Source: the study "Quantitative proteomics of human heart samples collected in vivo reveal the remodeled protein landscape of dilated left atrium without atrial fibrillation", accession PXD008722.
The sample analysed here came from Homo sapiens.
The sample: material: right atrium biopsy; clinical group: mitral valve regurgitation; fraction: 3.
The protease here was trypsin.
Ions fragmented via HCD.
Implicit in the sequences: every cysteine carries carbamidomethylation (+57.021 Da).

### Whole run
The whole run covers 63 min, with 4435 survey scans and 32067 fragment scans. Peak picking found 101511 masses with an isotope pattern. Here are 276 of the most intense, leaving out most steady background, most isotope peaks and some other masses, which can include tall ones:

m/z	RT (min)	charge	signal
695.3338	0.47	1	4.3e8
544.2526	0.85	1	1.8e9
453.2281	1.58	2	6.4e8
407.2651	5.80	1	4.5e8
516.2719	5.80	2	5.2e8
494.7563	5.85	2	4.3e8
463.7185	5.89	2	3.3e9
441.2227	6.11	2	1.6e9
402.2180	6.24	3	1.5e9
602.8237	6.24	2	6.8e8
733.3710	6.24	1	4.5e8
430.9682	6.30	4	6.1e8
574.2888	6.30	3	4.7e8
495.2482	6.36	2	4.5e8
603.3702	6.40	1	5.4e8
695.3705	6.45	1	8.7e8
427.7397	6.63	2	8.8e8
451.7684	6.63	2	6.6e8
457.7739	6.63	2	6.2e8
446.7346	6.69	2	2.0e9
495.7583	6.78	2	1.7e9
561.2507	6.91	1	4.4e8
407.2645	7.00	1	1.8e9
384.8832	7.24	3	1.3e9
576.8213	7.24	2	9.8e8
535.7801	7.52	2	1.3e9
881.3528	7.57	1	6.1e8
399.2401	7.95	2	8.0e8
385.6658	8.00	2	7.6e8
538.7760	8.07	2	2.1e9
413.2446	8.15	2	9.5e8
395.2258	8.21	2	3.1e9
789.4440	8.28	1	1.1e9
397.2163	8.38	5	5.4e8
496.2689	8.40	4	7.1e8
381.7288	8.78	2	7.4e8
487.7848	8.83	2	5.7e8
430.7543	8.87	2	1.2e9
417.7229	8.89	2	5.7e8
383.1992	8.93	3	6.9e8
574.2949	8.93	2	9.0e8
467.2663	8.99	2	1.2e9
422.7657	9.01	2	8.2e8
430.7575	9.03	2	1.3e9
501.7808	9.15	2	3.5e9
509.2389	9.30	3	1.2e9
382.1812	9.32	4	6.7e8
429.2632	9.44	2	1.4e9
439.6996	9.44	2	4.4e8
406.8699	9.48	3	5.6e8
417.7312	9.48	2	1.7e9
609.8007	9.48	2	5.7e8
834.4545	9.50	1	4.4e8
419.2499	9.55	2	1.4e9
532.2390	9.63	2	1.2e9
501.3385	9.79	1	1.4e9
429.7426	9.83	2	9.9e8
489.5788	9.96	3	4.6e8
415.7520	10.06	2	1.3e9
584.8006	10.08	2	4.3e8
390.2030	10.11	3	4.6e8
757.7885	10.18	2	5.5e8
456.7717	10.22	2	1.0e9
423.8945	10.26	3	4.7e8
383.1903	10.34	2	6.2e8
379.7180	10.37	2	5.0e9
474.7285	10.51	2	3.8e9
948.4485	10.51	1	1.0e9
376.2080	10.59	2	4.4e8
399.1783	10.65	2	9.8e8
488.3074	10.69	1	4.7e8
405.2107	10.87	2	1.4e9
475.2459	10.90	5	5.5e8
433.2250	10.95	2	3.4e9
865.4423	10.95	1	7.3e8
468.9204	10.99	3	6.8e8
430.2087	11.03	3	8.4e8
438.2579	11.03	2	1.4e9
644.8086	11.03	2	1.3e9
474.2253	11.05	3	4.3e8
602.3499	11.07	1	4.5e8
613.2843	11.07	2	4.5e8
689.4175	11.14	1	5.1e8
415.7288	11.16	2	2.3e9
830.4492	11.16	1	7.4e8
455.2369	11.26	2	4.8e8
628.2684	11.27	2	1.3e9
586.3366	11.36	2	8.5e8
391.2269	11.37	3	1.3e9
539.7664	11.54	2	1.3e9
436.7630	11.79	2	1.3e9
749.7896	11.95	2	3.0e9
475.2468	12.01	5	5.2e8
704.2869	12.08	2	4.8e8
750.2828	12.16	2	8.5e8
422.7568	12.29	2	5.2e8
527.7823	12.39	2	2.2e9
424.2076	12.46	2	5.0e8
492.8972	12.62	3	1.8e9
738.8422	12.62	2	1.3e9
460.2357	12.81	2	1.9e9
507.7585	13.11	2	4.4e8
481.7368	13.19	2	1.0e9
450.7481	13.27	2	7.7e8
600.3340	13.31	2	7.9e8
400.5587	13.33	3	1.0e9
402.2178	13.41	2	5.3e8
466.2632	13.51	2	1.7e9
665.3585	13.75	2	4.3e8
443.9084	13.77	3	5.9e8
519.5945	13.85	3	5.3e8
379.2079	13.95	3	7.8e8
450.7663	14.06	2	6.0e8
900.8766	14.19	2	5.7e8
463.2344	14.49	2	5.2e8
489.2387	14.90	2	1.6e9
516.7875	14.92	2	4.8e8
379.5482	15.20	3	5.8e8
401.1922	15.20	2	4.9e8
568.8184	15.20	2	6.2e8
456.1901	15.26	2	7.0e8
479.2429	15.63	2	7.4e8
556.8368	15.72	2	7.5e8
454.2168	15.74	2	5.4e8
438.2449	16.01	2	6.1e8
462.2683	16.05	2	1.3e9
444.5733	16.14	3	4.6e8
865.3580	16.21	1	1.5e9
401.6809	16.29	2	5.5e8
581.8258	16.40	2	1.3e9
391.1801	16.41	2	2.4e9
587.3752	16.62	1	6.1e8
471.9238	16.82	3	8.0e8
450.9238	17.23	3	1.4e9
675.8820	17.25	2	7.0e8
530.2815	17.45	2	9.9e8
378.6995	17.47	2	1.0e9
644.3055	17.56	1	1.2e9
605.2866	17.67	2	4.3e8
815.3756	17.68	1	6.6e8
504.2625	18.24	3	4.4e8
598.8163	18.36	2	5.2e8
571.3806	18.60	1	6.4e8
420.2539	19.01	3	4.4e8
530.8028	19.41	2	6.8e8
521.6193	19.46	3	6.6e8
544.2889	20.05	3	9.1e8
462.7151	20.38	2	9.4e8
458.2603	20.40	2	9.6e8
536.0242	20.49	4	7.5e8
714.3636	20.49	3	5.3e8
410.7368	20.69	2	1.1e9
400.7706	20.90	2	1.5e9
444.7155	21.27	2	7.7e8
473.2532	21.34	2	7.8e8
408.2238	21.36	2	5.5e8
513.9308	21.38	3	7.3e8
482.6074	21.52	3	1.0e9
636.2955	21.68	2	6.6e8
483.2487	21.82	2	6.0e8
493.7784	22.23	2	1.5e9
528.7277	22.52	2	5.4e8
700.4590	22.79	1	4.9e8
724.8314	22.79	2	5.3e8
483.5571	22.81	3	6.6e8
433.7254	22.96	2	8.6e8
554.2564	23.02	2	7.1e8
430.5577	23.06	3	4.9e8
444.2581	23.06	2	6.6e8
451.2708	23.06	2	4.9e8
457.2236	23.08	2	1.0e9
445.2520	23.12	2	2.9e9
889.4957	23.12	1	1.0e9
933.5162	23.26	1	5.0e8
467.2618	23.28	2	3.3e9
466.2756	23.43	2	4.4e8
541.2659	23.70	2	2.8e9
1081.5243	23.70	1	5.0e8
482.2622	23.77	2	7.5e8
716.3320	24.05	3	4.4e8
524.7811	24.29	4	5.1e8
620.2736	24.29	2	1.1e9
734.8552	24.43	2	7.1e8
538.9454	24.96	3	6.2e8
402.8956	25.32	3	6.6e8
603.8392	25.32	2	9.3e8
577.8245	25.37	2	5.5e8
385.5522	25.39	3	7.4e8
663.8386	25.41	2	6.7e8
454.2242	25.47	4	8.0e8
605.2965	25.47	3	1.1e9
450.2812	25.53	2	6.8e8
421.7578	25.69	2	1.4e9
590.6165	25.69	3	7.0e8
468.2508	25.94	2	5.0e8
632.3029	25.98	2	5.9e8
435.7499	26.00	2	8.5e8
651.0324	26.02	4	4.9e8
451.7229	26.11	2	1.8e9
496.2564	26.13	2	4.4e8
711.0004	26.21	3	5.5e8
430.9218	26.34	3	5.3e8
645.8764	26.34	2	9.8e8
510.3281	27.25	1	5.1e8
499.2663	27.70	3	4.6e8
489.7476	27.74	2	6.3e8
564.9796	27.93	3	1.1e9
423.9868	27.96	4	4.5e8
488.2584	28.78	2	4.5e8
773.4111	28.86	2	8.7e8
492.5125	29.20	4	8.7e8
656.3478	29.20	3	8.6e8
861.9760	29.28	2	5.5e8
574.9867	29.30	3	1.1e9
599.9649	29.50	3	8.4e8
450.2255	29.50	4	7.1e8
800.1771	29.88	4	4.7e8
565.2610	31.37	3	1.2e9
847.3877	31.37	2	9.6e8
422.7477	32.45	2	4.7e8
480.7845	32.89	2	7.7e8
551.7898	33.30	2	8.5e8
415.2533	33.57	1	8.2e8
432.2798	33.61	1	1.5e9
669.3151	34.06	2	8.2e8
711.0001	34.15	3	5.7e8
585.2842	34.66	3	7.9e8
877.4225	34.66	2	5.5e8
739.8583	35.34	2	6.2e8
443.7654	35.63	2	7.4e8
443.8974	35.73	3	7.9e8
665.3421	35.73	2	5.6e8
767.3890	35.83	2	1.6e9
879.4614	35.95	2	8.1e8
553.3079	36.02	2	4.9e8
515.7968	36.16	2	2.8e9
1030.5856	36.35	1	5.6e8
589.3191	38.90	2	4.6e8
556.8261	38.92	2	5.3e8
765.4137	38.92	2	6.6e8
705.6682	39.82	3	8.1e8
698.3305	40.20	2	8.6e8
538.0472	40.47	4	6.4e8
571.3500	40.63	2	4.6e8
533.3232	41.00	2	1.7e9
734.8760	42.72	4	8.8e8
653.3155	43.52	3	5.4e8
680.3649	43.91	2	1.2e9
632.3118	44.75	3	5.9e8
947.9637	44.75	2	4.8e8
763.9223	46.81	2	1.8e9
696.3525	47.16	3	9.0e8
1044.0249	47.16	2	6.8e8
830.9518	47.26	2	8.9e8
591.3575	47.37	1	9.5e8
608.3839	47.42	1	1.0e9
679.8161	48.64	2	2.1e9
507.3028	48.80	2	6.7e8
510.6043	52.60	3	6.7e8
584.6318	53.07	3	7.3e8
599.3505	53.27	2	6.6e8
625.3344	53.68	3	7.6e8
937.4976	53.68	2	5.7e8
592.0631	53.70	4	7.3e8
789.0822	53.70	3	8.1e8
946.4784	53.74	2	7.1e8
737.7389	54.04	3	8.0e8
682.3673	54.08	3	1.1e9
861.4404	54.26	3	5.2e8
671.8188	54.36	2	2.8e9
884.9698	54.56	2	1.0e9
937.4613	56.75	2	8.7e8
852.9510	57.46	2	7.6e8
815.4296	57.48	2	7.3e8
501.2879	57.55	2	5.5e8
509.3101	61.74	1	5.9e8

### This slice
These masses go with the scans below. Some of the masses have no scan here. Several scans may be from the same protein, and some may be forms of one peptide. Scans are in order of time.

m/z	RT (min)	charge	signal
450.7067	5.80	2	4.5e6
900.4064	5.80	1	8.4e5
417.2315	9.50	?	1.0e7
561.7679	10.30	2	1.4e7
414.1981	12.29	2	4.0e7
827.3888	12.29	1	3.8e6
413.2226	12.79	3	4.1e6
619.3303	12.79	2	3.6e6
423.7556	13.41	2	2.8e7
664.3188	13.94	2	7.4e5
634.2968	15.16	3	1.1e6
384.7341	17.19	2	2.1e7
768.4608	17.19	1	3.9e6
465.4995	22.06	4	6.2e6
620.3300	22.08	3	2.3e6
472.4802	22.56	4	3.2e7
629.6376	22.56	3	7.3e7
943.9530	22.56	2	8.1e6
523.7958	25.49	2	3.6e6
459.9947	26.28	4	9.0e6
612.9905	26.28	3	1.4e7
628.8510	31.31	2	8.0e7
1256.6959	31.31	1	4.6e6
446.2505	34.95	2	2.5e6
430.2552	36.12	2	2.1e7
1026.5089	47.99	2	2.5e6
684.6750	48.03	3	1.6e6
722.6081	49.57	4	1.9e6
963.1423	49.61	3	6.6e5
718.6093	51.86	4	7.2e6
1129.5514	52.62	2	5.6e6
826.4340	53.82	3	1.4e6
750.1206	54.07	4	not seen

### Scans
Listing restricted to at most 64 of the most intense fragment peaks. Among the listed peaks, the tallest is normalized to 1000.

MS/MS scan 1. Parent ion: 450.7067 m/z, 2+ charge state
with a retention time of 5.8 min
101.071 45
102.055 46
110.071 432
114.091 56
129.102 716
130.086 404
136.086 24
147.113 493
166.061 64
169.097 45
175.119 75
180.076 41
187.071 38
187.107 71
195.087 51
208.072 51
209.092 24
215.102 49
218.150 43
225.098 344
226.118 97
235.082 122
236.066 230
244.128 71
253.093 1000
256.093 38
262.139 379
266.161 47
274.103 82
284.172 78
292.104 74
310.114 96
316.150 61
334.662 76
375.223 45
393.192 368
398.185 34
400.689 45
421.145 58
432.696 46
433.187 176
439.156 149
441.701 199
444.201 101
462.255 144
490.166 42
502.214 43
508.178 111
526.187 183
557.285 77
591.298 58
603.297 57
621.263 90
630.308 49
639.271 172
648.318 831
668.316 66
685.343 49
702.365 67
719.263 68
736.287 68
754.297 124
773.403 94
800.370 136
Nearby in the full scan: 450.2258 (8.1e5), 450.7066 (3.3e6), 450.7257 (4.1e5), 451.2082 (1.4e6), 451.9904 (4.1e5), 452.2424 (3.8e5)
Proposed sequence: DHGESLDK (near certain)
Protein: Titin (TTN, Q8WZ42)
Marked peaks: 102.055 = imm E; 110.071 = imm H; 129.102 = y1-H2O; 130.086 = y1-NH3; 147.113 = y1; 187.071 = internal GE; 195.087 = internal HG; 225.098 = a2; 235.082 = b2-H2O; 244.128 = y2-H2O; 253.093 = b2; 256.093 = internal GES-H2O; 262.139 = y2; 274.103 = internal GES; 292.104 = b3-H2O; 310.114 = b3; 316.150 = y6-NH3 2+; 375.223 = y3; 393.192 = y7 2+; 421.145 = b4-H2O; 439.156 = b4; 441.701 = parent-H2O 2+; 462.255 = y4; 508.178 = b5-H2O; 526.187 = b5; 591.298 = y5; 621.263 = b6-H2O; 630.308 = y6-H2O; 639.271 = b6; 648.318 = y6; 736.287 = b7-H2O; 754.297 = b7

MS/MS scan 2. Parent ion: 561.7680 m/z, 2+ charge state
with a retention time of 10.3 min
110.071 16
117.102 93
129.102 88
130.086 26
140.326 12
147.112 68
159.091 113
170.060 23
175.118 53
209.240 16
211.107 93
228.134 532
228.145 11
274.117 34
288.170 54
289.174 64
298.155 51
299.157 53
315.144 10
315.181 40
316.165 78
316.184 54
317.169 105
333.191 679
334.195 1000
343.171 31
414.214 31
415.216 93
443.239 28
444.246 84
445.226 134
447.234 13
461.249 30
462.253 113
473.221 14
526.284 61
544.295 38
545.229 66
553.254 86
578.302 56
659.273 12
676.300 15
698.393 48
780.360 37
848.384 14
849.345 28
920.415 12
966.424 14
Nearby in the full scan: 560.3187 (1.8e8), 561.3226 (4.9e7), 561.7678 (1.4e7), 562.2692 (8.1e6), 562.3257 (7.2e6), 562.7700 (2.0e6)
Proposed sequence: RADSDNW[Trp->Kynurenin]VR (toss-up)
Protein: Titin (TTN, Q8WZ42), if the peptide is right
Marked peaks: 159.091 = imm W; 175.118 = y1; 228.145 = b2; 343.171 = b3; 447.234 = y3-NH3; 545.229 = b5; 553.254 = parent-NH3 2+; 578.302 = y4; 659.273 = b6; 676.300 = y5-NH3; 780.360 = y6; 849.345 = b7; 966.424 = y8

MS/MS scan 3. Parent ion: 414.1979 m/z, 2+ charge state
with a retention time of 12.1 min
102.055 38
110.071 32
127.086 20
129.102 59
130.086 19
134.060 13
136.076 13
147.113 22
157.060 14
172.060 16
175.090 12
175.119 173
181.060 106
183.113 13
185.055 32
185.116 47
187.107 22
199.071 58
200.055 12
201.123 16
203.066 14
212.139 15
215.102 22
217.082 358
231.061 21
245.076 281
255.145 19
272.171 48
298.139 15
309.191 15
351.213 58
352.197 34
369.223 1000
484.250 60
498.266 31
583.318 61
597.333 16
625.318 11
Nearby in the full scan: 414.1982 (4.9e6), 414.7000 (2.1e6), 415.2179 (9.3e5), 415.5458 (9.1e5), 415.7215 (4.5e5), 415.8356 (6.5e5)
Proposed sequence: DEVDPPR (very likely)
Protein: Titin (TTN, Q8WZ42)
Marked peaks: 102.055 = imm E; 175.119 = y1; 187.107 = internal VD-CO; 215.102 = internal VD; 217.082 = a2; 245.076 = b2; 255.145 = y2-NH3; 272.171 = y2; 351.213 = y3-H2O; 352.197 = y3-NH3; 369.223 = y3; 484.250 = y4; 583.318 = y5

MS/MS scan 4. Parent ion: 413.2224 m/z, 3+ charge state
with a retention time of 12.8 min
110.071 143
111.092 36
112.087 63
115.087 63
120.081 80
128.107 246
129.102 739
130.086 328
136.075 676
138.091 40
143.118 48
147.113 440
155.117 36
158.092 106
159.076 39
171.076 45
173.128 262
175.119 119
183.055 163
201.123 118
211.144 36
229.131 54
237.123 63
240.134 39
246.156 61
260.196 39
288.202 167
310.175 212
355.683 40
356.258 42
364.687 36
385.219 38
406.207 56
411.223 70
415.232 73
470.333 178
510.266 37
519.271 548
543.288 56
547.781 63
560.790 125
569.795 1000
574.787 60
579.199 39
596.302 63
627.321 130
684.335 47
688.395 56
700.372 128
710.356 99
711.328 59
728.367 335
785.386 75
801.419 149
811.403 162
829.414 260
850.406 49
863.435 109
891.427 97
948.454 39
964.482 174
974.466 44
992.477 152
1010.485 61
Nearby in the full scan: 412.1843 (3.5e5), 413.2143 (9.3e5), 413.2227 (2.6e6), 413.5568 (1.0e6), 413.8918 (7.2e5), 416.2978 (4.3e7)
Proposed sequence: VTGLRDGQTYK (near certain)
Protein: Titin (TTN, Q8WZ42)
Marked peaks: 112.087 = imm R-NH3; 129.102 = y1-H2O; 130.086 = y1-NH3; 136.075 = imm Y; 147.113 = y1; 159.076 = internal TG; 173.128 = a2; 201.123 = b2; 240.134 = b3-H2O; 310.175 = y2; 385.219 = internal LRD; 411.223 = y3; 510.266 = y9-H2O 2+; 519.271 = y9 2+; 560.790 = y10-H2O 2+; 569.795 = y10 2+; 596.302 = y5; 711.328 = y6; 850.406 = y7-NH3

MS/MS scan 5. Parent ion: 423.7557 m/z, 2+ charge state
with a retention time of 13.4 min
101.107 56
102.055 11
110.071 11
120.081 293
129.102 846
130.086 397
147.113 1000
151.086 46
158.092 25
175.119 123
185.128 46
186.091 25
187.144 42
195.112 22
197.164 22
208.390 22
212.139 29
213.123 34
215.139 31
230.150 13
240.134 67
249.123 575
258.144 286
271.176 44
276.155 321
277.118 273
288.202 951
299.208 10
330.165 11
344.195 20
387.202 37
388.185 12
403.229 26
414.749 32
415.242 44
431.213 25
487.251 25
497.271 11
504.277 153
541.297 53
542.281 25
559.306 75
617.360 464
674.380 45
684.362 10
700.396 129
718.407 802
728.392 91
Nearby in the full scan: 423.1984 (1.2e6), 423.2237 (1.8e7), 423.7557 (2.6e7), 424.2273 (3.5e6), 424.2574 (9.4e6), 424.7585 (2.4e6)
Proposed sequence: KTLTDLR (near certain)
Protein: Titin (TTN, Q8WZ42) (or a close relative)
Marked peaks: 101.107 = a1; 158.092 = y1-NH3; 175.119 = y1; 187.144 = internal TL-CO; 212.139 = b2-H2O; 213.123 = b2-NH3; 215.139 = internal TL; 230.150 = b2; 271.176 = y2-NH3; 288.202 = y2; 330.165 = internal LTD; 403.229 = y3; 414.749 = parent-H2O 2+; 415.242 = parent-NH3 2+; 431.213 = internal TLTD; 487.251 = y4-NH3; 504.277 = y4; 541.297 = b5-H2O; 542.281 = b5-NH3; 559.306 = b5; 617.360 = y5; 700.396 = y6-H2O; 718.407 = y6

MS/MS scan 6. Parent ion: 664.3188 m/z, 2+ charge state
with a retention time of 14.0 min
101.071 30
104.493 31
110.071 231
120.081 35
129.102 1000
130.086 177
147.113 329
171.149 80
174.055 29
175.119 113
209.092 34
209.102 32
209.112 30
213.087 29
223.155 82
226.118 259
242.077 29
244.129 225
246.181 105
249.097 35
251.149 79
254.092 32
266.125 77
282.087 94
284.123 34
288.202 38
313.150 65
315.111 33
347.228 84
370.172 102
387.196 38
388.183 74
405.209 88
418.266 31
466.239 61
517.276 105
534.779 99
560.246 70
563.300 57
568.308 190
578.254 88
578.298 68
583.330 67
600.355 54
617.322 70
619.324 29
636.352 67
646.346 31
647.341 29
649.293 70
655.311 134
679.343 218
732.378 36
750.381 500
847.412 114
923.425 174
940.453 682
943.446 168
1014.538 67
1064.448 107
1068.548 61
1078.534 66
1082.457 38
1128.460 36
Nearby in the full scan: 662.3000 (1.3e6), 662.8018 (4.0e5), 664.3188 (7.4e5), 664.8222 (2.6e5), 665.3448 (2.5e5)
Proposed sequence: GSDKW[Trp->Kynurenin]ATCATVK (very likely)
Protein: Titin (TTN, Q8WZ42)
Marked peaks: 129.102 = y1-H2O; 130.086 = y1-NH3; 147.113 = y1; 242.077 = b3-H2O; 244.129 = internal DK; 246.181 = y2; 347.228 = y3; 370.172 = b4-H2O; 388.183 = b4; 418.266 = y4; 534.779 = y9 2+; 560.246 = b5-H2O; 578.254 = b5; 578.298 = y5; 649.293 = b6; 655.311 = parent-H2O 2+; 679.343 = y6; 750.381 = y7; 923.425 = y8-NH3; 940.453 = y8; 1064.448 = b10-H2O; 1068.548 = y9; 1082.457 = b10

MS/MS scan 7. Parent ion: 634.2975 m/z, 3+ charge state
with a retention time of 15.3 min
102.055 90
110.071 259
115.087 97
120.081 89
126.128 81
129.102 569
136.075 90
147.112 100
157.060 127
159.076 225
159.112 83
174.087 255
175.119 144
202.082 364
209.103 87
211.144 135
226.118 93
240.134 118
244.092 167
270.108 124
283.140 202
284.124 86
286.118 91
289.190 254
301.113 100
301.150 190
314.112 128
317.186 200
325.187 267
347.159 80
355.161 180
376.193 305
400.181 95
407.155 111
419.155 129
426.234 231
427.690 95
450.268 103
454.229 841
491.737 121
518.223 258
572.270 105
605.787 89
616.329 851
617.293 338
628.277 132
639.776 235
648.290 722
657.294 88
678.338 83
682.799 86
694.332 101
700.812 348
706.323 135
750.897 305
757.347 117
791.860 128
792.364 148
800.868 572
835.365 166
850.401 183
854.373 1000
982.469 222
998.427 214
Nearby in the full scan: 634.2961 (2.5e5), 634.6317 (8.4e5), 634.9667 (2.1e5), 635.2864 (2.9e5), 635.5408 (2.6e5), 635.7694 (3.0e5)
Proposed sequence: NSVSLSW[Oxidation]EKPEHDGGSR (likely)
Protein: Titin (TTN, Q8WZ42), if the peptide is right
Marked peaks: 102.055 = imm E; 110.071 = imm H; 174.087 = a2; 175.119 = y1; 202.082 = b2; 283.140 = b3-H2O; 284.124 = b3-NH3; 301.150 = b3; 376.193 = y4; 419.155 = internal SW[Oxidation]E; 427.690 = y8 2+; 491.737 = y9 2+; 628.277 = y6; 648.290 = y11-H2O 2+; 657.294 = y11 2+; 700.812 = y12 2+; 757.347 = y13 2+; 791.860 = b14 2+; 792.364 = b14 2+ isotope; 800.868 = y14 2+; 850.401 = y15 2+; 854.373 = y8; 982.469 = y9

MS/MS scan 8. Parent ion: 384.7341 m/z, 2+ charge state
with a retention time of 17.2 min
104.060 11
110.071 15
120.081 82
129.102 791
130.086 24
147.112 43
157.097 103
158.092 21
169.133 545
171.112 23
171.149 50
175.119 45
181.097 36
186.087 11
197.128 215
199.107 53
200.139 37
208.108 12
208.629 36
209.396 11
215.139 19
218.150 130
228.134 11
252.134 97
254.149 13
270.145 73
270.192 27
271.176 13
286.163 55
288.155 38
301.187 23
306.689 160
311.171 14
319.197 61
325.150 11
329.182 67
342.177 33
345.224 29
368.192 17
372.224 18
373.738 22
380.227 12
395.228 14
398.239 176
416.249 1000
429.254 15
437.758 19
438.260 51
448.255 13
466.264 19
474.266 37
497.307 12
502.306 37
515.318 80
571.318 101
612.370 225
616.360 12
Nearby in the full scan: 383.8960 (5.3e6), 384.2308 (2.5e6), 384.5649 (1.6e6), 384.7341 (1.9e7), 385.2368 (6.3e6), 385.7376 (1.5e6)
Proposed sequence: GVPVPTAK (near certain)
Protein: Titin (TTN, Q8WZ42)
Marked peaks: 129.102 = a2; 130.086 = y1-NH3; 147.112 = y1; 157.097 = b2; 169.133 = internal VP-CO; 171.112 = internal PT-CO; 181.097 = internal PT-H2O; 197.128 = internal VP; 199.107 = internal PT; 200.139 = y2-H2O; 208.629 = y4 2+; 218.150 = y2; 252.134 = internal PTA-H2O; 254.149 = b3; 270.145 = internal PTA; 301.187 = y3-H2O; 306.689 = y6 2+; 319.197 = y3; 395.228 = internal PVPT; 398.239 = y4-H2O; 416.249 = y4; 466.264 = internal PVPTA; 497.307 = y5-H2O; 515.318 = y5; 612.370 = y6

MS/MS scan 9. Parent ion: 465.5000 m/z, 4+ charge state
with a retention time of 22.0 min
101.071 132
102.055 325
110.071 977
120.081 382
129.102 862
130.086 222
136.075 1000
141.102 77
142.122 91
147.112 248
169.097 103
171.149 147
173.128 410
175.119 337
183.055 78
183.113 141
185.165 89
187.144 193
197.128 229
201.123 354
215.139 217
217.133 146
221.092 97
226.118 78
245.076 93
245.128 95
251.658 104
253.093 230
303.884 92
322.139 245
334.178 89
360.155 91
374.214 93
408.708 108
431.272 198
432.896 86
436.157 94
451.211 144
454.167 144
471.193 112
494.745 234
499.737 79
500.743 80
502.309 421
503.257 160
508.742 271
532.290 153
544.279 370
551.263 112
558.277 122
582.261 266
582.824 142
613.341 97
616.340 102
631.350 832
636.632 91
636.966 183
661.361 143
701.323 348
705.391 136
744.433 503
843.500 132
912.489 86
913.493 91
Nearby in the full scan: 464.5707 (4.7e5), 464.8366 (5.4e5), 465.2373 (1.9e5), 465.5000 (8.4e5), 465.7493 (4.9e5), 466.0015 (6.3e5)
Proposed sequence: HDGGSKITGYVIEAQRK (near certain)
Protein: Titin (TTN, Q8WZ42)
Marked peaks: 101.071 = imm Q; 102.055 = imm E; 110.071 = imm H; 129.102 = y1-H2O; 130.086 = y1-NH3; 136.075 = imm Y; 147.112 = y1; 187.144 = internal IT-CO; 197.128 = internal IT-H2O; 215.139 = internal IT; 221.092 = internal GY; 251.658 = y4 2+; 253.093 = b2; 322.139 = internal TGY; 431.272 = y3; 436.157 = b5-H2O; 454.167 = b5; 499.737 = b10-H2O 2+; 502.309 = y4; 508.742 = b10 2+; 558.277 = b11 2+; 582.261 = b6; 582.824 = y10 2+; 613.341 = y5-H2O; 631.350 = y5; 744.433 = y6; 843.500 = y7

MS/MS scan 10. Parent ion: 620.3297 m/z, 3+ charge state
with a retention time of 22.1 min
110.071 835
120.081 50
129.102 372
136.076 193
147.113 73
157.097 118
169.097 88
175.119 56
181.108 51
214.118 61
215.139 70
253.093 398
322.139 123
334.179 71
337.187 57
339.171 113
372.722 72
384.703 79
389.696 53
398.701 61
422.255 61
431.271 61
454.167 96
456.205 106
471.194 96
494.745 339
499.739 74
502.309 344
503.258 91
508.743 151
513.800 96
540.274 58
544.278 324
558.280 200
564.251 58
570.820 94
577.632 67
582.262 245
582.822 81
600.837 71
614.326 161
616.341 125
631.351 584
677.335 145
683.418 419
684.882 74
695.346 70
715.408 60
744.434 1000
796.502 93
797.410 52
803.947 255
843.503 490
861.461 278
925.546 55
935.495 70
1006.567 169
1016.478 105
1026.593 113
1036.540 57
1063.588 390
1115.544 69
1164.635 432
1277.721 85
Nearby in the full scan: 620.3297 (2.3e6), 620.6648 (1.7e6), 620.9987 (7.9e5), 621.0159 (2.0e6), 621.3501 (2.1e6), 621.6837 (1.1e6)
Same neutral mass as scan 9, in a different charge state and at about the same time. Shared peaks include that scan's b11 2+, y1, y3, y4, y5, y6, y7 and y10 2+.
Proposed sequence: HDGGSKITGYVIEAQRK (near certain)
Protein: Titin (TTN, Q8WZ42)
Marked peaks: 110.071 = imm H; 129.102 = y1-H2O; 136.076 = imm Y; 147.113 = y1; 215.139 = internal IT; 253.093 = b2; 322.139 = internal TGY; 339.171 = b7-H2O 2+; 372.722 = y6 2+; 389.696 = b8-H2O 2+; 398.701 = b8 2+; 422.255 = y7 2+; 431.271 = y3; 454.167 = b5; 499.739 = b10-H2O 2+; 502.309 = y4; 508.743 = b10 2+; 558.280 = b11 2+; 564.251 = b6-H2O; 582.262 = b6; 582.822 = y10 2+; 614.326 = parent-H2O 3+; 631.351 = y5; 677.335 = b7-H2O; 695.346 = b7; 744.434 = y6; 803.947 = y15 2+; 843.503 = y7; 861.461 = y16 2+; 1006.567 = y8; 1016.478 = b10; 1063.588 = y9; 1115.544 = b11; 1164.635 = y10; 1277.721 = y11

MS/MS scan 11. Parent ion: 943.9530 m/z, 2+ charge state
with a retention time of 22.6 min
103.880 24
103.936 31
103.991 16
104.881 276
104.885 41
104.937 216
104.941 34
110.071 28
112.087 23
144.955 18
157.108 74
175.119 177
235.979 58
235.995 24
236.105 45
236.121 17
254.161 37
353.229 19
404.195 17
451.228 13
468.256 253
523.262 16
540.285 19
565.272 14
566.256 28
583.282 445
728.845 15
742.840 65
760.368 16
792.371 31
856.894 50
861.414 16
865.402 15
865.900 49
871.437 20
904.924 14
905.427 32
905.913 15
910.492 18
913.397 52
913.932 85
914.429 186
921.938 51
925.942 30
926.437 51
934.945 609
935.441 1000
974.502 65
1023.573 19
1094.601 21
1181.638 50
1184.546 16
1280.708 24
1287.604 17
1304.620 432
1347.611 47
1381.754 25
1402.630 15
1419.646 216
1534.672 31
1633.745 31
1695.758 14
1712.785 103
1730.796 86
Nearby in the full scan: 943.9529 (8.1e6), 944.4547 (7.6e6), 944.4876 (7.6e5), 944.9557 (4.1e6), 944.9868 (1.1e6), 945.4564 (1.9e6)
Proposed sequence: RPVDDGGSEITGYHVER (near certain)
Protein: Titin (TTN, Q8WZ42)
Marked peaks: 110.071 = imm H; 112.087 = imm R-NH3; 157.108 = y1-H2O; 175.119 = y1; 254.161 = b2; 353.229 = b3; 451.228 = b4-NH3; 468.256 = b4; 523.262 = y4-NH3; 540.285 = y4; 565.272 = b5-H2O; 566.256 = b5-NH3; 583.282 = b5; 742.840 = b14 2+; 760.368 = y6; 792.371 = b15 2+; 856.894 = b16 2+; 861.414 = y7; 865.900 = y16 2+; 913.397 = b9; 934.945 = parent-H2O 2+; 935.441 = parent-NH3 2+; 974.502 = y8; 1184.546 = b12; 1287.604 = y12-NH3; 1304.620 = y12; 1347.611 = b13; 1402.630 = y13-NH3; 1419.646 = y13; 1534.672 = y14; 1633.745 = y15; 1695.758 = b16-NH3; 1712.785 = b16; 1730.796 = y16

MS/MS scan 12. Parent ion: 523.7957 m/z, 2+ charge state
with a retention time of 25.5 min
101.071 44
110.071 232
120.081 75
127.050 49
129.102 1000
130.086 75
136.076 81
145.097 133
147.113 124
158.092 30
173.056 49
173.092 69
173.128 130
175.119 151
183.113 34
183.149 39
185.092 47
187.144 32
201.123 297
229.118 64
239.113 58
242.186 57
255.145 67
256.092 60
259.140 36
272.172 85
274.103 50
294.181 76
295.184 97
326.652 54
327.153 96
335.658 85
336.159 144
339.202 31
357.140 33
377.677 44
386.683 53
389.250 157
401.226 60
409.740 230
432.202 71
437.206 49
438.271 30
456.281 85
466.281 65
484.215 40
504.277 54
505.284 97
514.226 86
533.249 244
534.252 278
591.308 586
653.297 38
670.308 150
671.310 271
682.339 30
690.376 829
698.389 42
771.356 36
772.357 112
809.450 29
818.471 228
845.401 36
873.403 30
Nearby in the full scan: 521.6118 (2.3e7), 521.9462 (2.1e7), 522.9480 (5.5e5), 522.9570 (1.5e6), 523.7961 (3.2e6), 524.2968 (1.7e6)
Proposed sequence: DLKVSDITR (near certain)
Protein: Titin (TTN, Q8WZ42)
Marked peaks: 158.092 = y1-NH3; 175.119 = y1; 201.123 = a2; 229.118 = b2; 259.140 = y2-NH3; 339.202 = b3-H2O; 389.250 = y3; 401.226 = y7-NH3 2+; 409.740 = y7 2+; 438.271 = b4-H2O; 456.281 = b4; 466.281 = y8 2+; 504.277 = y4; 591.308 = y5; 690.376 = y6; 818.471 = y7

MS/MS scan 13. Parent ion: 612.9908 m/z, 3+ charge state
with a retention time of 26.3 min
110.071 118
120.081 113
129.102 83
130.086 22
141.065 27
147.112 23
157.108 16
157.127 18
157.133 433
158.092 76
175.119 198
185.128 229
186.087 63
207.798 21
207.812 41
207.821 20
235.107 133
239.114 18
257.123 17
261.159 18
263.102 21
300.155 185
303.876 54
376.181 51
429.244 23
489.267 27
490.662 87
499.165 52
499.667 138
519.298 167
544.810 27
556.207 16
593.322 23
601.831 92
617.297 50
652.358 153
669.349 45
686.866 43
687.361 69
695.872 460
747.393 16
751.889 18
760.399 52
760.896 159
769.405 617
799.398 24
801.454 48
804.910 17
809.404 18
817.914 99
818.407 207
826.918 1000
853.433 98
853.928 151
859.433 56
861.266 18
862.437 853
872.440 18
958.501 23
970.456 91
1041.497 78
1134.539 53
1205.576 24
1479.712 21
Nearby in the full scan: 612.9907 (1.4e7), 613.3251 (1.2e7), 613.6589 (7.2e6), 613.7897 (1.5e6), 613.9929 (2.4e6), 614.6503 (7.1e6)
Proposed sequence: IADFSTNLVNKDSTRR (near certain)
Protein: Titin (TTN, Q8WZ42)
Marked peaks: 120.081 = imm F; 157.108 = y1-H2O; 157.133 = a2; 158.092 = y1-NH3; 175.119 = y1; 185.128 = b2; 235.107 = internal FS; 263.102 = internal DF; 300.155 = b3; 519.298 = y4; 544.810 = y9 2+; 601.831 = y10 2+; 617.297 = b6-H2O; 652.358 = y11 2+; 686.866 = y12-H2O 2+; 687.361 = y12-NH3 2+; 695.872 = y12 2+; 760.399 = y13-H2O 2+; 760.896 = y13-NH3 2+; 769.405 = y13 2+; 817.914 = y14-H2O 2+; 818.407 = y14-NH3 2+; 826.918 = y14 2+; 853.433 = y15-H2O 2+; 853.928 = y15-NH3 2+; 859.433 = y7-NH3; 958.501 = y8-NH3
Probably co-isolated: NAAGNFYINDK [z=2] - 147.112 = y1; 186.087 = b2; 257.123 = b3; 376.181 = y3; 489.267 = y4; 799.398 = y6; 970.456 = y8; 1041.497 = y9

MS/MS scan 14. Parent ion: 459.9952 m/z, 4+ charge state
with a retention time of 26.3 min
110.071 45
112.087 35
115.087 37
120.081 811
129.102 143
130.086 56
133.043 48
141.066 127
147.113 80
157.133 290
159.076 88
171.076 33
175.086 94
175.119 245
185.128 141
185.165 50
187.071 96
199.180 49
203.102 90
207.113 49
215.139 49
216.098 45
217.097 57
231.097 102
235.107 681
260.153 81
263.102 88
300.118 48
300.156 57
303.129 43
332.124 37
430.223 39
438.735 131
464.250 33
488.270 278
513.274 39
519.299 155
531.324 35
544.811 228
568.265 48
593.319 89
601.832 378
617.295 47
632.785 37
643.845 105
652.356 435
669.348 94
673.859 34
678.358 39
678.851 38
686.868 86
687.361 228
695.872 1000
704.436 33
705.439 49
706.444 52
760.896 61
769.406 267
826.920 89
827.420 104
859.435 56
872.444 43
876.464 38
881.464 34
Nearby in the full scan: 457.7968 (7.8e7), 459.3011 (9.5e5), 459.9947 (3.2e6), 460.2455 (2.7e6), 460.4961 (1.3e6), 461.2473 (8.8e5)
The same neutral mass as scan 13, in a different charge state and at about the same time. Shared peaks include that scan's y1, y4, y9 2+, y10 2+, y11 2+, y12 2+, y13 2+ and y14 2+.
Proposed sequence: IADFSTNLVNKDSTRR (near certain)
Protein: Titin (TTN, Q8WZ42)
Marked peaks: 112.087 = imm R-NH3; 120.081 = imm F; 157.133 = a2; 159.076 = internal AD-CO; 175.119 = y1; 185.128 = b2; 187.071 = internal AD; 207.113 = internal FS-CO; 216.098 = internal TN; 217.097 = internal FS-H2O; 235.107 = internal FS; 260.153 = y4 2+; 263.102 = internal DF; 300.156 = b3; 303.129 = internal STN; 430.223 = y7-NH3 2+; 438.735 = y7 2+; 464.250 = y12 3+; 488.270 = y8 2+; 513.274 = y13 3+; 519.299 = y4; 544.811 = y9 2+; 593.319 = b11-H2O 2+; 601.832 = y10 2+; 617.295 = b6-H2O; 643.845 = y11-NH3 2+; 652.356 = y11 2+; 686.868 = y12-H2O 2+; 687.361 = y12-NH3 2+; 695.872 = y12 2+; 760.896 = y13-NH3 2+; 769.406 = y13 2+; 826.920 = y14 2+; 827.420 = y14 2+ isotope; 859.435 = y7-NH3; 876.464 = y7

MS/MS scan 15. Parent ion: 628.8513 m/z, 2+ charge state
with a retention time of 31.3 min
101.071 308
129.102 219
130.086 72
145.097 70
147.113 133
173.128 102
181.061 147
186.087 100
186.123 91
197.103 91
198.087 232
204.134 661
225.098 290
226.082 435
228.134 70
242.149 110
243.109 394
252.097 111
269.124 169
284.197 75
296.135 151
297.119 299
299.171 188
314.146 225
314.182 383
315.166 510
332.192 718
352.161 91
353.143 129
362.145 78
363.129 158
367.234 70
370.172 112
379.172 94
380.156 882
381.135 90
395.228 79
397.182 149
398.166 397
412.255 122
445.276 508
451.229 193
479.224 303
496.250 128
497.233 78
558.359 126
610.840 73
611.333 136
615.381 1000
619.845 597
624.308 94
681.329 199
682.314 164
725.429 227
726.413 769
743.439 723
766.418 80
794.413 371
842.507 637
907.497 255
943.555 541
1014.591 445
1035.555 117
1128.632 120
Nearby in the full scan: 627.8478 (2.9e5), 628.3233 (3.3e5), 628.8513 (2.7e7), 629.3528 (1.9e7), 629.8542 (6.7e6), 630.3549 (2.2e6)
Proposed sequence: QNATVQGLIQGK (near certain)
Protein: Titin (TTN, Q8WZ42)
Marked peaks: 101.071 = a1; 129.102 = y1-H2O; 130.086 = y1-NH3; 147.113 = y1; 186.087 = internal NA; 186.123 = y2-H2O; 204.134 = y2; 225.098 = b2-H2O; 226.082 = b2-NH3; 228.134 = internal VQ; 242.149 = internal IQ; 243.109 = b2; 284.197 = internal GLI; 296.135 = b3-H2O; 297.119 = b3-NH3; 299.171 = internal QGL; 314.146 = b3; 314.182 = y3-H2O; 315.166 = y3-NH3; 332.192 = y3; 397.182 = b4-H2O; 398.166 = b4-NH3; 412.255 = internal QGLI; 445.276 = y4; 496.250 = b5-H2O; 497.233 = b5-NH3; 558.359 = y5; 615.381 = y6; 619.845 = parent-H2O 2+; 624.308 = b6-H2O; 681.329 = b7-H2O; 682.314 = b7-NH3; 726.413 = y7-NH3; 743.439 = y7; 794.413 = b8-H2O; 842.507 = y8; 907.497 = b9-H2O; 943.555 = y9; 1014.591 = y10; 1035.555 = b10-H2O; 1128.632 = y11

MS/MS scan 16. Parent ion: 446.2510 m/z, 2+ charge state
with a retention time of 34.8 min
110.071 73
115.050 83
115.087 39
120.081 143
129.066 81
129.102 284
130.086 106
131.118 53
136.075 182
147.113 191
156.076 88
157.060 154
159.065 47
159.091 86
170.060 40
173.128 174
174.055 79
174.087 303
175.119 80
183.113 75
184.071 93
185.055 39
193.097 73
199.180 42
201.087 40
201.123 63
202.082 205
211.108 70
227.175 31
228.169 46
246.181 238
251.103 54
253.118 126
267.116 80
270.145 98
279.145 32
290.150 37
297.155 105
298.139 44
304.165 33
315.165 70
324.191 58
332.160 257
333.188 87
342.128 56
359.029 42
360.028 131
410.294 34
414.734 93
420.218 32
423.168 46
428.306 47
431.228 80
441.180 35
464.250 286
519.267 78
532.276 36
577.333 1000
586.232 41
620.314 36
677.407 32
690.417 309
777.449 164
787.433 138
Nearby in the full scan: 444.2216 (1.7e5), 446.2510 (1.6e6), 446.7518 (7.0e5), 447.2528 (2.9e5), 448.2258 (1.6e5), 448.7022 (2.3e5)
Proposed sequence: NSLLW[Dioxidation]VK (toss-up) / NSILW[Dioxidation]VK (toss-up)
The I/L forms fit the peaks equally well.
Protein: Titin (TTN, Q8WZ42) (or a close relative)
Marked peaks, assuming the first: 129.102 = y1-H2O; 130.086 = y1-NH3; 147.113 = y1; 159.091 = imm W; 173.128 = internal SL-CO; 174.087 = a2; 183.113 = internal SL-H2O; 184.071 = b2-H2O; 185.055 = b2-NH3; 199.180 = internal LL-CO; 201.123 = internal SL; 202.082 = b2; 227.175 = internal LL; 228.169 = y2-H2O; 246.181 = y2; 297.155 = b3-H2O; 298.139 = b3-NH3; 304.165 = internal LW[Dioxidation]-CO; 315.165 = b3; 332.160 = internal LW[Dioxidation]; 431.228 = internal LW[Dioxidation]V; 464.250 = y3; 532.276 = internal SLLW[Dioxidation]; 577.333 = y4; 690.417 = y5; 777.449 = y6

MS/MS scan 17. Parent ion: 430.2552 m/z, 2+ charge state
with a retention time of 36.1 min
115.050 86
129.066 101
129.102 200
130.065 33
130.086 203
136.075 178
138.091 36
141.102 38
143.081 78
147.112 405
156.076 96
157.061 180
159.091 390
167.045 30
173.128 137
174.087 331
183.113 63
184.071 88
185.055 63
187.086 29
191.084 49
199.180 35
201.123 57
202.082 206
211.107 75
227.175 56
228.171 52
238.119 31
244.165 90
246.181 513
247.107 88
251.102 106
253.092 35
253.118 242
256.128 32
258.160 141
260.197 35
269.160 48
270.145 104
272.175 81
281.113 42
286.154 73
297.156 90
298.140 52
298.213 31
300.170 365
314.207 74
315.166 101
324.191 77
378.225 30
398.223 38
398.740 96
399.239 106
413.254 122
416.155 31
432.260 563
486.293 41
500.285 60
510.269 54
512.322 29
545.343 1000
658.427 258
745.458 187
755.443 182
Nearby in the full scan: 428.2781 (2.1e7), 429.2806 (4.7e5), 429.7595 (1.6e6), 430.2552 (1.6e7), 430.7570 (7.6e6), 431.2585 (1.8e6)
Proposed sequence: NSLLWVK (toss-up) / NSILWVK (toss-up)
The I/L forms fit the peaks equally well.
Protein: Titin (TTN, Q8WZ42) (or a close relative)
Marked peaks, assuming the first: 129.102 = y1-H2O; 130.086 = y1-NH3; 147.112 = y1; 159.091 = imm W; 173.128 = internal SL-CO; 174.087 = a2; 183.113 = internal SL-H2O; 184.071 = b2-H2O; 185.055 = b2-NH3; 199.180 = internal LL-CO; 201.123 = internal SL; 202.082 = b2; 227.175 = internal LL; 228.171 = y2-H2O; 246.181 = y2; 258.160 = internal WV-CO; 272.175 = internal LW-CO; 286.154 = internal WV; 297.156 = b3-H2O; 298.140 = b3-NH3; 300.170 = internal LW; 314.207 = internal SLL; 315.166 = b3; 399.239 = internal LWV; 413.254 = internal LLW; 432.260 = y3; 500.285 = internal SLLW; 512.322 = internal LLWV; 545.343 = y4; 658.427 = y5; 745.458 = y6

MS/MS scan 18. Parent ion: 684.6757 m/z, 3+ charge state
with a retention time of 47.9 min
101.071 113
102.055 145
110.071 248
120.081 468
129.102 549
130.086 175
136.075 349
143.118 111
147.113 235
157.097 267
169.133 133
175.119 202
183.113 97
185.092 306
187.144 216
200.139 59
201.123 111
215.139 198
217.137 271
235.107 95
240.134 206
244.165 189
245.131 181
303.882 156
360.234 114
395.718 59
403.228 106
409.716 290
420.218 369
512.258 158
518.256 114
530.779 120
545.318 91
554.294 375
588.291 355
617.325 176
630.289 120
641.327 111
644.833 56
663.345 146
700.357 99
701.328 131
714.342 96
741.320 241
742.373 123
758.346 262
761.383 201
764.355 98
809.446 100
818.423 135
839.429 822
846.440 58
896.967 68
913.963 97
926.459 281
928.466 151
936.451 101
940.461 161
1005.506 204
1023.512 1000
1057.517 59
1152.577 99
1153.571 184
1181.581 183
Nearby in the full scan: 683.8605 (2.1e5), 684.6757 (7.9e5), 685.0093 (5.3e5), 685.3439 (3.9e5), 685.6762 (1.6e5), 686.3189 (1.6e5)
Proposed sequence: IMAENAAGISAPSPTSPFYK (near certain)
Protein: Titin (TTN, Q8WZ42)
Marked peaks: 102.055 = imm E; 120.081 = imm F; 129.102 = y1-H2O; 130.086 = y1-NH3; 136.075 = imm Y; 147.113 = y1; 157.097 = internal PS-CO; 183.113 = internal IS-H2O; 185.092 = internal PS; 201.123 = internal IS; 217.137 = a2; 245.131 = b2; 420.218 = y7 2+; 512.258 = y9 2+; 554.294 = y4; 630.289 = b6; 641.327 = y5; 701.328 = b7; 741.320 = b8-NH3; 742.373 = y6; 758.346 = b8; 839.429 = y7; 926.459 = y8; 940.461 = b10-H2O; 1005.506 = y9-H2O; 1023.512 = y9; 1181.581 = y11

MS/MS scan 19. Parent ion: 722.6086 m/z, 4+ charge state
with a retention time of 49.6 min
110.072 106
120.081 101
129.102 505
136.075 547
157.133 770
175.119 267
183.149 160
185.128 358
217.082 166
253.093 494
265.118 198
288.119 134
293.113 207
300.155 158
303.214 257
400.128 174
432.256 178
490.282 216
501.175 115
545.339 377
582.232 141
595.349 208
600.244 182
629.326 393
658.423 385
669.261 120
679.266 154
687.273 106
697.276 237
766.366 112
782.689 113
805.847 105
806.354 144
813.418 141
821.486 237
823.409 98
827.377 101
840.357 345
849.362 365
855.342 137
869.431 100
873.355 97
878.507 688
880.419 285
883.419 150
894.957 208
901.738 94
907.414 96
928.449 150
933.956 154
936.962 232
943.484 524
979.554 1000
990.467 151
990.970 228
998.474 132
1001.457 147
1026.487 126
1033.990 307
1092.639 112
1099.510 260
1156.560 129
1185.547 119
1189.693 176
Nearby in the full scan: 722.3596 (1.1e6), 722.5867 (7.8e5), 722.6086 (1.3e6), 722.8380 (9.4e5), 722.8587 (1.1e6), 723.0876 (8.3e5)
Proposed sequence: DHM[Oxidation]TVSWKPPADDGGSPITGYLLEKR isolated at M+1 (near certain)
Protein: Titin (TTN, Q8WZ42)
Marked peaks: 110.072 = imm H; 136.075 = imm Y; 175.119 = y1; 253.093 = b2; 303.214 = y2; 400.128 = b3; 432.256 = y3; 490.282 = y8 2+; 501.175 = b4; 545.339 = y4; 582.232 = b5-H2O; 595.349 = y10 2+; 600.244 = b5; 629.326 = y18 3+; 658.423 = y5; 669.261 = b6-H2O; 687.273 = b6; 805.847 = b15 2+; 806.354 = b15 2+ isotope; 821.486 = y6; 840.357 = b16-H2O 2+; 849.362 = b16 2+; 855.342 = b7-H2O; 873.355 = b7; 878.507 = y7; 894.957 = y17 2+; 943.484 = y18 2+; 979.554 = y8; 1001.457 = b8; 1092.639 = y9; 1189.693 = y10

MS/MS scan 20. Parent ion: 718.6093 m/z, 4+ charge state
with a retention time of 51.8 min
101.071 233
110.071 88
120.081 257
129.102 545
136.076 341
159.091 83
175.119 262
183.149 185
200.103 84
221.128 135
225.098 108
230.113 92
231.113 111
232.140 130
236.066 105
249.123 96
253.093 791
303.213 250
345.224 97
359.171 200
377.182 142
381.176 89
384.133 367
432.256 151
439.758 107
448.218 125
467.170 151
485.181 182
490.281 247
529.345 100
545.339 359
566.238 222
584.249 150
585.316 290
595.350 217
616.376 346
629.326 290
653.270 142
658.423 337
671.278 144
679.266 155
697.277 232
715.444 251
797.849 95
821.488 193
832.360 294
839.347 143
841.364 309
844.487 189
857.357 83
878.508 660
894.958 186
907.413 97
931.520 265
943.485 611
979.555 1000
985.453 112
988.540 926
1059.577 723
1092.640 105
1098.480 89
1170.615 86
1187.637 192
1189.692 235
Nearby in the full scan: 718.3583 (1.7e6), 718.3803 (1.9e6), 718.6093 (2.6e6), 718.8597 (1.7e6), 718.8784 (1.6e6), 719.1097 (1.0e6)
Proposed sequence: DHMTVSWKPPADDGGSPITGYLLEKR isolated at M+1 (near certain)
Protein: Titin (TTN, Q8WZ42)
Marked peaks: 110.071 = imm H; 136.076 = imm Y; 159.091 = imm W; 175.119 = y1; 225.098 = a2; 253.093 = b2; 303.213 = y2; 381.176 = internal PPAD; 384.133 = b3; 432.256 = y3; 439.758 = y7 2+; 467.170 = b4-H2O; 485.181 = b4; 490.281 = y8 2+; 545.339 = y4; 566.238 = b5-H2O; 584.249 = b5; 595.350 = y10 2+; 629.326 = y18 3+; 653.270 = b6-H2O; 658.423 = y5; 671.278 = b6; 797.849 = b15 2+; 821.488 = y6; 832.360 = b16-H2O 2+; 839.347 = b7-H2O; 841.364 = b16 2+; 857.357 = b7; 878.508 = y7; 894.958 = y17 2+; 943.485 = y18 2+; 979.555 = y8; 985.453 = b8; 1092.640 = y9; 1098.480 = b21-NH3 2+; 1189.692 = y10

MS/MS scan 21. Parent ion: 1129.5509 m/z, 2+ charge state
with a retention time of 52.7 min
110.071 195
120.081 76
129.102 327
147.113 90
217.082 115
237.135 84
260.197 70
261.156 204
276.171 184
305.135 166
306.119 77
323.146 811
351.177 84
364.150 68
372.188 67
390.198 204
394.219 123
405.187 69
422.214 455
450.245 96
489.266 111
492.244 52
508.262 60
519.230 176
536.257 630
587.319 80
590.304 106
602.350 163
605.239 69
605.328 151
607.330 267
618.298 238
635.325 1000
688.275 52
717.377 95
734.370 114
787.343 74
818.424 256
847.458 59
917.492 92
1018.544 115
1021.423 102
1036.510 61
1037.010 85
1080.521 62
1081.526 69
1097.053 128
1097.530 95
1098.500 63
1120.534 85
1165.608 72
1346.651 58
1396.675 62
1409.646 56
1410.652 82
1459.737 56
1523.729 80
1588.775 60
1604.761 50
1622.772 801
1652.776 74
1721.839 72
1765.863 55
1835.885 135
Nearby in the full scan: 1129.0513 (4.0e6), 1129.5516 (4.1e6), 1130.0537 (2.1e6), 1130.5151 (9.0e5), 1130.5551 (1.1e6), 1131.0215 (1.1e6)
Proposed sequence: ANHVNVPECAFTVTDLVEGGK isolated at M+1 (near certain)
Protein: Titin (TTN, Q8WZ42)
Marked peaks: 110.071 = imm H; 120.081 = imm F; 129.102 = y1-H2O; 147.113 = y1; 217.082 = internal TD; 237.135 = internal HV; 261.156 = y3; 305.135 = b3-H2O; 306.119 = b3-NH3; 323.146 = b3; 351.177 = internal NHV; 372.188 = y4-H2O; 390.198 = y4; 394.219 = a4; 405.187 = b4-NH3; 422.214 = b4; 450.245 = internal HVNV; 489.266 = y5; 508.262 = a5; 519.230 = b5-NH3; 536.257 = b5; 602.350 = y6; 605.239 = internal PECAF; 607.330 = a6; 618.298 = b6-NH3; 635.325 = b6; 717.377 = y7; 818.424 = y8; 917.492 = y9; 1018.544 = y10; 1036.510 = y19 2+; 1037.010 = y19 2+ isotope; 1120.534 = parent-NH3 2+; 1165.608 = y11; 1396.675 = y13; 1604.761 = y15-H2O; 1622.772 = y15; 1721.839 = y16; 1835.885 = y17

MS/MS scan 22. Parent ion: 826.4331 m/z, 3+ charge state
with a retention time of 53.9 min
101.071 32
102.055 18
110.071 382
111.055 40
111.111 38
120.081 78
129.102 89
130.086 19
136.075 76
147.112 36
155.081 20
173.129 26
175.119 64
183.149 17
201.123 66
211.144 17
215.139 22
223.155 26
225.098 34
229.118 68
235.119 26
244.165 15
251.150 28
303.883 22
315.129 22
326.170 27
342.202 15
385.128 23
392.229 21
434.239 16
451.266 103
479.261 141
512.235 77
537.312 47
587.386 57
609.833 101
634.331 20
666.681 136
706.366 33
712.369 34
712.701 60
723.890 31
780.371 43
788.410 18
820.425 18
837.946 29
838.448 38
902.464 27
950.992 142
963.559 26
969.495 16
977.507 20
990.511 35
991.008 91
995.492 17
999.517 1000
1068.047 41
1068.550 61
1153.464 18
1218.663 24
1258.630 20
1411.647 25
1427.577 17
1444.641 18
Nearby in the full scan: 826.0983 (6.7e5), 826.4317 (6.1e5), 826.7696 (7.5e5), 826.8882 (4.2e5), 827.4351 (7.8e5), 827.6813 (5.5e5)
Proposed sequence: DILHPPEVELDVTCRDVITVR isolated at M+1 (near certain)
Protein: Titin (TTN, Q8WZ42)
Marked peaks: 102.055 = imm E; 110.071 = imm H; 175.119 = y1; 201.123 = a2; 215.139 = internal IT; 223.155 = internal LH-CO; 229.118 = b2; 235.119 = internal HP; 251.150 = internal LH; 326.170 = internal PEV; 342.202 = b3; 451.266 = a4; 479.261 = b4; 587.386 = y5; 609.833 = y10 2+; 712.369 = y18 3+; 712.701 = y18 3+ isotope; 723.890 = y12 2+; 788.410 = y13 2+; 820.425 = parent-NH3 3+; 837.946 = y14 2+; 838.448 = y14 2+ isotope; 902.464 = y15 2+; 950.992 = y16 2+; 990.511 = y17-H2O 2+; 991.008 = y17-NH3 2+; 999.517 = y17 2+; 1068.047 = y18 2+; 1068.550 = y18 2+ isotope; 1218.663 = y10; 1258.630 = b11

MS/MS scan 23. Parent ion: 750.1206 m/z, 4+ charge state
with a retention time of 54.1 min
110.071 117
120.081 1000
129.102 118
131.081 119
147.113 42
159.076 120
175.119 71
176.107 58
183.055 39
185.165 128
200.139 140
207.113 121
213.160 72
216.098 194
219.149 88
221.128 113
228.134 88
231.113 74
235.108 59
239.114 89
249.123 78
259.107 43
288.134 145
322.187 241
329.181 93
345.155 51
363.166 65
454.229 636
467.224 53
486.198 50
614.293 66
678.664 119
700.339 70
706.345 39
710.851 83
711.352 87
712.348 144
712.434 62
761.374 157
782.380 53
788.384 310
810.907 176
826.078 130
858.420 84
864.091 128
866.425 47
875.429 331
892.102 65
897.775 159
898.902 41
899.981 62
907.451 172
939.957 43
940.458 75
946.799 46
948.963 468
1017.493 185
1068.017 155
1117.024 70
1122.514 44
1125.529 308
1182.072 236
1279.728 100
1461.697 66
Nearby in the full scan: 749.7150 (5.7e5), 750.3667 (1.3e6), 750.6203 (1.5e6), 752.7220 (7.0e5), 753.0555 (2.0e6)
Proposed sequence: ASFTNIIDTHFEVTGLVEDHRYEFR isolated at M+1 (near certain)
Protein: Titin (TTN, Q8WZ42)
Marked peaks: 110.071 = imm H; 120.081 = imm F; 131.081 = a2; 159.076 = b2; 175.119 = y1; 185.165 = internal LV-CO; 200.139 = internal NI-CO; 207.113 = internal SF-CO; 213.160 = internal LV; 216.098 = internal TN; 221.128 = internal FT-CO; 228.134 = internal NI; 231.113 = internal FT-H2O; 235.108 = internal SF; 239.114 = internal TH; 249.123 = internal FT; 288.134 = b3-H2O; 322.187 = y2; 329.181 = internal TNI; 345.155 = internal FTN-H2O; 363.166 = internal FTN; 454.229 = y6 2+; 467.224 = internal IDTH; 614.293 = y4; 678.664 = y16 3+; 710.851 = y11 2+; 711.352 = y11 2+ isotope; 712.348 = y17 3+; 761.374 = y12 2+; 788.384 = y19 3+; 810.907 = y13 2+; 826.078 = y20 3+; 864.091 = y21 3+; 866.425 = y14-H2O 2+; 875.429 = y14 2+; 897.775 = y22 3+; 907.451 = y6; 939.957 = y15-H2O 2+; 940.458 = y15-NH3 2+; 946.799 = y23 3+; 948.963 = y15 2+; 1017.493 = y16 2+; 1068.017 = y17 2+; 1117.024 = y18-NH3 2+; 1125.529 = y18 2+; 1182.072 = y19 2+

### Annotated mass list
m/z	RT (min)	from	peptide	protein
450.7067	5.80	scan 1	DHGESLDK	TTN
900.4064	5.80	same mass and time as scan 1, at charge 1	DHGESLDK	TTN
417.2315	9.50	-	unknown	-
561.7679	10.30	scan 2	RADSDNW[Trp->Kynurenin]VR (only a guess)	TTN, if the peptide is right
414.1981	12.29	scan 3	DEVDPPR	TTN
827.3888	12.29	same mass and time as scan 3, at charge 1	DEVDPPR	TTN
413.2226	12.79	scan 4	VTGLRDGQTYK	TTN
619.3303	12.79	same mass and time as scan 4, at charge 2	VTGLRDGQTYK	TTN
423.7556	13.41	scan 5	KTLTDLR	TTN (or a close relative)
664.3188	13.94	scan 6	GSDKW[Trp->Kynurenin]ATCATVK	TTN
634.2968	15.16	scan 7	NSVSLSW[Oxidation]EKPEHDGGSR (uncertain)	TTN, if the peptide is right
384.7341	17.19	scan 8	GVPVPTAK	TTN
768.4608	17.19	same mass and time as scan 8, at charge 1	GVPVPTAK	TTN
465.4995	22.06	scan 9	HDGGSKITGYVIEAQRK	TTN
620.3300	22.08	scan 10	HDGGSKITGYVIEAQRK	TTN
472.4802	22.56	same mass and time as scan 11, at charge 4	RPVDDGGSEITGYHVER	TTN
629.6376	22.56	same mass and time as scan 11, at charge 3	RPVDDGGSEITGYHVER	TTN
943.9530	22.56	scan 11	RPVDDGGSEITGYHVER	TTN
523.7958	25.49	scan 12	DLKVSDITR	TTN
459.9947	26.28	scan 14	IADFSTNLVNKDSTRR	TTN
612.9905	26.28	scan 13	IADFSTNLVNKDSTRR	TTN
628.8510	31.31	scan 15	QNATVQGLIQGK	TTN
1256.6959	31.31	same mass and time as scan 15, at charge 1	QNATVQGLIQGK	TTN
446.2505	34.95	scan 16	NSLLW[Dioxidation]VK (I or L uncertain)	TTN (or a close relative)
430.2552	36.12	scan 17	NSLLWVK (I or L uncertain)	TTN (or a close relative)
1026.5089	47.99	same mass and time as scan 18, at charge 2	IMAENAAGISAPSPTSPFYK	TTN
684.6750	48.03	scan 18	IMAENAAGISAPSPTSPFYK	TTN
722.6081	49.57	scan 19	DHM[Oxidation]TVSWKPPADDGGSPITGYLLEKR isolated at M+1	TTN
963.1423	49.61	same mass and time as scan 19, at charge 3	DHM[Oxidation]TVSWKPPADDGGSPITGYLLEKR isolated at M+1	TTN
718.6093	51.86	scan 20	DHMTVSWKPPADDGGSPITGYLLEKR isolated at M+1	TTN
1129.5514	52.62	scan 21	ANHVNVPECAFTVTDLVEGGK isolated at M+1	TTN
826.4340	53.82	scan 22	DILHPPEVELDVTCRDVITVR isolated at M+1	TTN
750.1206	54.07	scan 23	ASFTNIIDTHFEVTGLVEDHRYEFR isolated at M+1	TTN

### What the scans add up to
- Scans 1, 3, 4, 5, 6, 8, 9, 10, 11, 12, 13, 14, 15, 16, 17, 18, 19, 20, 21, 22 and 23: 17 peptides of Titin (TTN, Q8WZ42). These scans cover residues 16844-16852, 17600-17611, 18103-18113, 18463-18470, 18828-18848, 20061-20067, 20429-20454, 21250-21270, 21521-21537, 21917-21933, 22439-22454, 22634-22640, 22656-22675, 22824-22831, 23018-23029, 23415-23439 and 23463-23469 of its 34350 residues. 2 of the peptides could also come from a close relative. Scans 2 and 7 may belong here too.